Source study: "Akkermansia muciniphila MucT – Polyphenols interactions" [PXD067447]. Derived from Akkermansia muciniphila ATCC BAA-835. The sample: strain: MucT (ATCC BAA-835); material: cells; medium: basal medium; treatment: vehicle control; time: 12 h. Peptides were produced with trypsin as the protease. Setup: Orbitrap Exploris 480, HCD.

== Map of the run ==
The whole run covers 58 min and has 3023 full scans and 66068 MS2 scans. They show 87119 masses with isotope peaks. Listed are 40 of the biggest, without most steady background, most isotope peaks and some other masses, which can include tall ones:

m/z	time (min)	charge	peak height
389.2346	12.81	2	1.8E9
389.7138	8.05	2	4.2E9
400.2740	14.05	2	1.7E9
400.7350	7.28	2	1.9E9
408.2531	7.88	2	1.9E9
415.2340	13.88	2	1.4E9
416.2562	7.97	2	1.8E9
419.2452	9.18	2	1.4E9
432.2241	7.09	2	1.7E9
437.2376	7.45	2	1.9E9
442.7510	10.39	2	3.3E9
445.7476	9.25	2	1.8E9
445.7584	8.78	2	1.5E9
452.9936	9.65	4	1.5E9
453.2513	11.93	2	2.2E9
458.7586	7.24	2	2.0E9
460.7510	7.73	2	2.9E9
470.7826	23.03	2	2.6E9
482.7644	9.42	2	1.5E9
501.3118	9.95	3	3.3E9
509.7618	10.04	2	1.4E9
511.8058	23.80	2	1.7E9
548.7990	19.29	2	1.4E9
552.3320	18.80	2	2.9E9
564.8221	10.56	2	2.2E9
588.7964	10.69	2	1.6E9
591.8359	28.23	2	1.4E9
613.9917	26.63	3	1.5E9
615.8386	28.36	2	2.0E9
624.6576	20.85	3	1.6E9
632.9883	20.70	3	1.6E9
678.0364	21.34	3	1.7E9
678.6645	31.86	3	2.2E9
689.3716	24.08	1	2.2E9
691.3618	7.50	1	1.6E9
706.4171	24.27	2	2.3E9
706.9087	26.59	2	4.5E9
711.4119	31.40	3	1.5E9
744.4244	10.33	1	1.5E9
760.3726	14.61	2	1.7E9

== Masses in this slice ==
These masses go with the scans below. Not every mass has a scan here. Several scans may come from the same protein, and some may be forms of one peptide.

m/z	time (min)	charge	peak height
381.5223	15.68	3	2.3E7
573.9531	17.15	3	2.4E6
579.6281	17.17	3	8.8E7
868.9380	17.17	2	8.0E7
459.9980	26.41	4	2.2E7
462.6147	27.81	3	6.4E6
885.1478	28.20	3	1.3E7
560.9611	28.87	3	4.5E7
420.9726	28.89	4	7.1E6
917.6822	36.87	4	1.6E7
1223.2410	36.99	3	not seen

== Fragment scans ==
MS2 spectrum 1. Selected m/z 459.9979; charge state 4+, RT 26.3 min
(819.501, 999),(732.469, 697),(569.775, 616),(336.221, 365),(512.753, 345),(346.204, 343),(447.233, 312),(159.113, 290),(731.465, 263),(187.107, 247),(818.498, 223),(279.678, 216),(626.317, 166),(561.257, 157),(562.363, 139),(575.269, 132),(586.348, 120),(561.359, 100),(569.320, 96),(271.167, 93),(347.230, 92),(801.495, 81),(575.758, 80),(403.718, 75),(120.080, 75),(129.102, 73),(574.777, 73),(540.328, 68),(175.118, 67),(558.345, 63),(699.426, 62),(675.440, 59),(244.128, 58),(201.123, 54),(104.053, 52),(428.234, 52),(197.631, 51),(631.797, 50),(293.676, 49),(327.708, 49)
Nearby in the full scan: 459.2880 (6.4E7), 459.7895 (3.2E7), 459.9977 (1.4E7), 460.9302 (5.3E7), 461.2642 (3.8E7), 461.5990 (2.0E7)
Matched peaks:
175.12	y1
346.20	y5(2+)
403.72	y6(2+)
447.23	y7(2+)
512.75	y8(2+)
569.78	y9(2+)
626.32	y10(2+)
586.35	b5
293.68	b5(2+)
699.43	b6
428.23	y3-NH3
561.26	y9-NH3(2+)
569.32	b5-NH3
104.05	immonium M
120.08	immonium F
Assignment: KRGPFLNMSDFVNRR
Confidence in the match: confident
Source protein: Verru_Chthon cassette protein A (Amuc_0172, B2ULX2)
Apparently also in the isolation window: VSGLTILSK (2+, m/z 459.29): b2 187.11, b3 244.13, y3 347.23, y5 561.36, y7 731.47, y8 818.50

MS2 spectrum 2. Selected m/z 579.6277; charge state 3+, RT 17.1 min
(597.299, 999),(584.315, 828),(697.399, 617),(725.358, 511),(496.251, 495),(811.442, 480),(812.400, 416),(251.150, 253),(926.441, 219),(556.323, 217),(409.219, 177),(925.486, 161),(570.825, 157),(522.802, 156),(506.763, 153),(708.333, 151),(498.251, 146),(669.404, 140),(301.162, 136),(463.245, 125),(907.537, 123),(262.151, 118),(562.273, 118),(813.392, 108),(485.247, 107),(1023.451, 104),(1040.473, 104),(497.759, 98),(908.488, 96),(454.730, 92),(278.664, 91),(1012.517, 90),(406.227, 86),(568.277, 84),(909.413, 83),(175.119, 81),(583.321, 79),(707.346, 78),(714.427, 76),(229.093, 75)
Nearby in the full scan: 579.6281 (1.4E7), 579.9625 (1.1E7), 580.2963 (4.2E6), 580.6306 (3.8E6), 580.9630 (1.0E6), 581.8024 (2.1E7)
Matched peaks:
175.12	y1
262.15	y2
409.22	y3
496.25	y4
597.30	y5
725.36	y6
926.44	y8
1040.47	y9
301.16	b3
485.25	b5
584.32	b6
697.40	b7
811.44	b8
406.23	b8(2+)
925.49	b9
463.25	b9(2+)
1012.52	b10
506.76	b10(2+)
707.35	y6-H2O
708.33	y6-NH3
909.41	y8-NH3
1023.45	y9-NH3
568.28	y10-H2O(2+)
454.73	b9-NH3(2+)
497.76	b10-H2O(2+)
498.25	b10-NH3(2+)
562.27	b11-NH3(2+)
556.32	a6
669.40	a7
229.09	int. NN
Assignment: SGRPSVLNNSQTSFSR
Confidence in the match: confident
Source protein: Verru_Chthon cassette protein A (Amuc_0172, B2ULX2)

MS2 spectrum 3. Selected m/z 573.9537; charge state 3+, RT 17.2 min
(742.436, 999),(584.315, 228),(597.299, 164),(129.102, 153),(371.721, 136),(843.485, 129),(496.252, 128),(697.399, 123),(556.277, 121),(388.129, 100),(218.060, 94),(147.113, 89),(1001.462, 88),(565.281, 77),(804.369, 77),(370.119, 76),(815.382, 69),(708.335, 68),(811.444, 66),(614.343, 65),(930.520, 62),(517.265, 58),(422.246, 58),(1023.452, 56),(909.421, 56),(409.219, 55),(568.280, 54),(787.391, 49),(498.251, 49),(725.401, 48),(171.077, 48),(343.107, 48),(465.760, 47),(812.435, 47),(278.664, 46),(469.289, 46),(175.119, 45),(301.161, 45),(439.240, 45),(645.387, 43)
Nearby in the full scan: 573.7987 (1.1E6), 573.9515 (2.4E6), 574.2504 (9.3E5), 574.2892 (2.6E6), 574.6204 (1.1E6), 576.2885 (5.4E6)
Compared with scan 2, this peptide measures about 17.02 Da lighter. Shared peaks include scan 2's b3, b6, b7, b8, y1, y3, y4 and y5. Shifted by that mass, divided by the ion's charge: that scan's b10(2+) to 498.25, y9 to 1023.45.
Matched peaks:
175.12	y1
409.22	y3
496.25	y4
597.30	y5
1023.45	y9
301.16	b3
584.32	b6
697.40	b7
811.44	b8
498.25	b10(2+)
708.34	y6-NH3
568.28	prec-NH3(3+)
Assignment: SGRPSVLNN(-nh3)SQTSFSR
Confidence in the match: possible
Lower-ranked matches: SGRPSVLNNSQ(-nh3)TSFSR - unlikely
Localization is not certain.
Source protein: Verru_Chthon cassette protein A (Amuc_0172, B2ULX2), if the peptide is right

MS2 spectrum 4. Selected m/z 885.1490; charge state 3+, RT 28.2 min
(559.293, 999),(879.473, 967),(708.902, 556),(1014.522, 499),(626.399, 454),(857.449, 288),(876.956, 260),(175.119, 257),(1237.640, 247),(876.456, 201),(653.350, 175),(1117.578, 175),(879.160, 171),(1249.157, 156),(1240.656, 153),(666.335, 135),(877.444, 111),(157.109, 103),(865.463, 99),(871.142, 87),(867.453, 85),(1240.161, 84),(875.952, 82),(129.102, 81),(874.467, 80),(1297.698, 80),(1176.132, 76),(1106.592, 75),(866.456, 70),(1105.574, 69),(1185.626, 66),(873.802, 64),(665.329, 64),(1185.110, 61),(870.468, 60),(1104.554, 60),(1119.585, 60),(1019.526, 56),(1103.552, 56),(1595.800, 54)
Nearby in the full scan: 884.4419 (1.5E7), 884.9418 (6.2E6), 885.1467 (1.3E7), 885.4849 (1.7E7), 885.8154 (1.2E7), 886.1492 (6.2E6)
Matched peaks:
175.12	y1
1185.11	y21(2+)
1249.16	y22(2+)
1240.16	b22(2+)
157.11	y1-H2O
1119.59	y20-H2O(2+)
1176.13	y21-H2O(2+)
1240.66	y22-NH3(2+)
879.16	prec-H2O(3+)
879.47	prec-NH3(3+)
Assignment: RKILYSRSGRPSVLNNSQTSFSR
Confidence in the match: possible
Source protein: Verru_Chthon cassette protein A (Amuc_0172, B2ULX2), if the peptide is right

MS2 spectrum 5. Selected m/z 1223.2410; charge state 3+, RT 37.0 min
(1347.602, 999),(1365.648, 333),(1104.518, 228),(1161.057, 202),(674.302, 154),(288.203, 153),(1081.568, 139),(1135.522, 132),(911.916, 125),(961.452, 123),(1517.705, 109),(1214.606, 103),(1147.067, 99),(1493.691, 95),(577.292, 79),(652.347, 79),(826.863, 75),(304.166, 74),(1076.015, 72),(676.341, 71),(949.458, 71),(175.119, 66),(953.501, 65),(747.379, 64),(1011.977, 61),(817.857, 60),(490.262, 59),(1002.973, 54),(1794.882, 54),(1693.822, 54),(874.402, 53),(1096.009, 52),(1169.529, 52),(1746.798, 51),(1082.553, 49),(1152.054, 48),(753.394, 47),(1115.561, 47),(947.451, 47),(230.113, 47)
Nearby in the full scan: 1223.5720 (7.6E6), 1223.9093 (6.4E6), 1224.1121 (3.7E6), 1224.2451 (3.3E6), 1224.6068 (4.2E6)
Matched peaks:
175.12	y1
288.20	y2
490.26	y4
676.34	y5
747.38	y6
949.46	y8
1135.52	y10
1347.60	y12
674.30	y12(2+)
1517.71	y14
1746.80	y16
304.17	b3
826.86	b16(2+)
911.92	b18(2+)
961.45	b19(2+)
1011.98	b20(2+)
1104.52	b22(2+)
1161.06	b23(2+)
817.86	b16-H2O(2+)
874.40	b17-H2O(2+)
1002.97	b20-H2O(2+)
1096.01	b22-NH3(2+)
1152.05	b23-H2O(2+)
230.11	int. TQ
Assignment: FGVASSDKSHVDDYGSIGVTQGIPDGEAMAWSDLR
Confidence in the match: probable
Source protein: Verru_Chthon cassette protein A (Amuc_0172, B2ULX2)
Apparently also in the isolation window: FTQKFTSLQPVMQFADSDSLR (2+, m/z 1223.61): y5 577.29, b5 652.35, b6 753.39, b9 1081.57, y10 1169.53, y12 1365.65, y15 1693.82

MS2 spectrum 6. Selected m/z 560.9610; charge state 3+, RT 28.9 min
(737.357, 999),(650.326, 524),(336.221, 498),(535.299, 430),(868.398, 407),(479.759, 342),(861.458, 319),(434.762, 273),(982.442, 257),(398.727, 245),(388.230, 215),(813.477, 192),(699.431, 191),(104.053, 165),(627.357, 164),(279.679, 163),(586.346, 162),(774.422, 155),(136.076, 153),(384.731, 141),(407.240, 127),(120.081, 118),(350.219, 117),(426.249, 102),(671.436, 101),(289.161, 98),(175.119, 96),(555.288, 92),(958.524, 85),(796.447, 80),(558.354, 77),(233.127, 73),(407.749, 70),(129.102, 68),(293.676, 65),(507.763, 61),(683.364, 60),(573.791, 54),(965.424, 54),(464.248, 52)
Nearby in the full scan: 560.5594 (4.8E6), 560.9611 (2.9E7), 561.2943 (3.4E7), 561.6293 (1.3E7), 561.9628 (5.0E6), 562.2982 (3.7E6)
Compared with scan 1, this peptide measures about 156.10 Da lighter. Shared peaks include scan 1's b5, b5(2+), b6 and y1.
Matched peaks:
175.12	y1
289.16	y2
388.23	y3
535.30	y4
650.33	y5
737.36	y6
868.40	y7
982.44	y8
586.35	b5
293.68	b5(2+)
699.43	b6
350.22	b6(2+)
813.48	b7
407.24	b7(2+)
573.79	b10(2+)
965.42	y8-NH3
796.45	b7-NH3
398.73	b7-NH3(2+)
464.25	b8-NH3(2+)
507.76	b9-NH3(2+)
558.35	a5
671.44	a6
555.29	prec-NH3(3+)
104.05	immonium M
120.08	immonium F
Assignment: KRGPFLNMSDFVNR
Confidence in the match: confident
Source protein: Verru_Chthon cassette protein A (Amuc_0172, B2ULX2)

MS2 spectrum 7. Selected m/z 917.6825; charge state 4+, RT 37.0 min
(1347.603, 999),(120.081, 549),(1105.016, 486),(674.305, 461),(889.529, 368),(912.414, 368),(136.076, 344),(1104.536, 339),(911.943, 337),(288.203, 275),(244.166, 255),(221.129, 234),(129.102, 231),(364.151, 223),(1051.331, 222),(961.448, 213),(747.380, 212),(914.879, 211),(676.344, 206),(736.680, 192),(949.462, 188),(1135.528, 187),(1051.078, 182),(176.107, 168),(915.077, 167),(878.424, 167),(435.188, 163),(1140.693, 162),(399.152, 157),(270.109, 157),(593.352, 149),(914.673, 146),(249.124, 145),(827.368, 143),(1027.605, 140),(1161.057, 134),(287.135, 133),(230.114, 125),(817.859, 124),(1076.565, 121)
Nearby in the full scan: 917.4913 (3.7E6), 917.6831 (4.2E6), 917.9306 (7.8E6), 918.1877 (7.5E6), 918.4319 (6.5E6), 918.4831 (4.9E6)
The same neutral mass as scan 5, in a different charge state and at about the same time. The peaks in common include that scan's b23(2+), y2, y5, y6, y8, y10, y12 and y12(2+).
Matched peaks:
288.20	y2
676.34	y5
747.38	y6
878.42	y7
949.46	y8
1135.53	y10
1347.60	y12
674.31	y12(2+)
961.45	b19(2+)
736.68	b22(3+)
1161.06	b23(2+)
817.86	b16-H2O(2+)
230.11	int. TQ
270.11	int. PDG
287.14	int. TQG
399.15	int. PDGE
120.08	immonium F
136.08	immonium Y
Assignment: FGVASSDKSHVDDYGSIGVTQGIPDGEAMAWSDLR
Confidence in the match: probable
Source protein: Verru_Chthon cassette protein A (Amuc_0172, B2ULX2)

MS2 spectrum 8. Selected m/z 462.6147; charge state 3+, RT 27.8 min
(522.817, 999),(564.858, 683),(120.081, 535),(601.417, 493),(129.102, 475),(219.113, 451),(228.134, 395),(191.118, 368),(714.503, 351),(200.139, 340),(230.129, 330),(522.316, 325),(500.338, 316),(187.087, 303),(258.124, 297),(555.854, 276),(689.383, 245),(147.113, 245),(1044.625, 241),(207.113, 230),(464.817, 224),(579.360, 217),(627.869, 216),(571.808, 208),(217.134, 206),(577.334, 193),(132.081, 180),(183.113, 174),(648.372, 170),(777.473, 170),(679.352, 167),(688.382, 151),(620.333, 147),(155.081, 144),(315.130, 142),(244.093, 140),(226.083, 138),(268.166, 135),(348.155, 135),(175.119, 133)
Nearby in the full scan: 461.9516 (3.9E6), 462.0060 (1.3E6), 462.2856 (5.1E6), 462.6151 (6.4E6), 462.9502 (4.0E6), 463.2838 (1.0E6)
Matched peaks:
175.12	y1
601.42	y5
714.50	y6
464.82	y8(2+)
500.34	y9(2+)
564.86	y10(2+)
258.12	b2
555.85	y10-H2O(2+)
230.13	a2
Assignment: AWEATLLGLKKR
Confidence in the match: confident
Source protein: Verru_Chthon cassette protein A (Amuc_0172, B2ULX2)

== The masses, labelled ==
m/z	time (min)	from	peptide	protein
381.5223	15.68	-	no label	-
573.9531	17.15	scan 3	SGRPSVLNN(-nh3)SQTSFSR (uncertain)	Verru_Chthon cassette protein A (B2ULX2), if the peptide is right
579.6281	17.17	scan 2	SGRPSVLNNSQTSFSR	Verru_Chthon cassette protein A (B2ULX2)
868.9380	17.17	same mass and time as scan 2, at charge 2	SGRPSVLNNSQTSFSR	Verru_Chthon cassette protein A (B2ULX2)
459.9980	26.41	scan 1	KRGPFLNMSDFVNRR	Verru_Chthon cassette protein A (B2ULX2)
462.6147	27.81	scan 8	AWEATLLGLKKR	Verru_Chthon cassette protein A (B2ULX2)
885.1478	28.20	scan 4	RKILYSRSGRPSVLNNSQTSFSR (uncertain)	Verru_Chthon cassette protein A (B2ULX2), if the peptide is right
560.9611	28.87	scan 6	KRGPFLNMSDFVNR	Verru_Chthon cassette protein A (B2ULX2)
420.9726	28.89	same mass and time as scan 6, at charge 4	KRGPFLNMSDFVNR	Verru_Chthon cassette protein A (B2ULX2)
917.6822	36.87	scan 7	FGVASSDKSHVDDYGSIGVTQGIPDGEAMAWSDLR	Verru_Chthon cassette protein A (B2ULX2)
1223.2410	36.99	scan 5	FGVASSDKSHVDDYGSIGVTQGIPDGEAMAWSDLR	Verru_Chthon cassette protein A (B2ULX2)

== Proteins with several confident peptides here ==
- Scans 1, 2, 5, 6, 7 and 8: 5 peptides of Verru_Chthon cassette protein A (Amuc_0172, B2ULX2). These scans cover residues 1039-1050, 1057-1107 and 1127-1141 of its 1299 residues. Scans 3 and 4 may belong here too.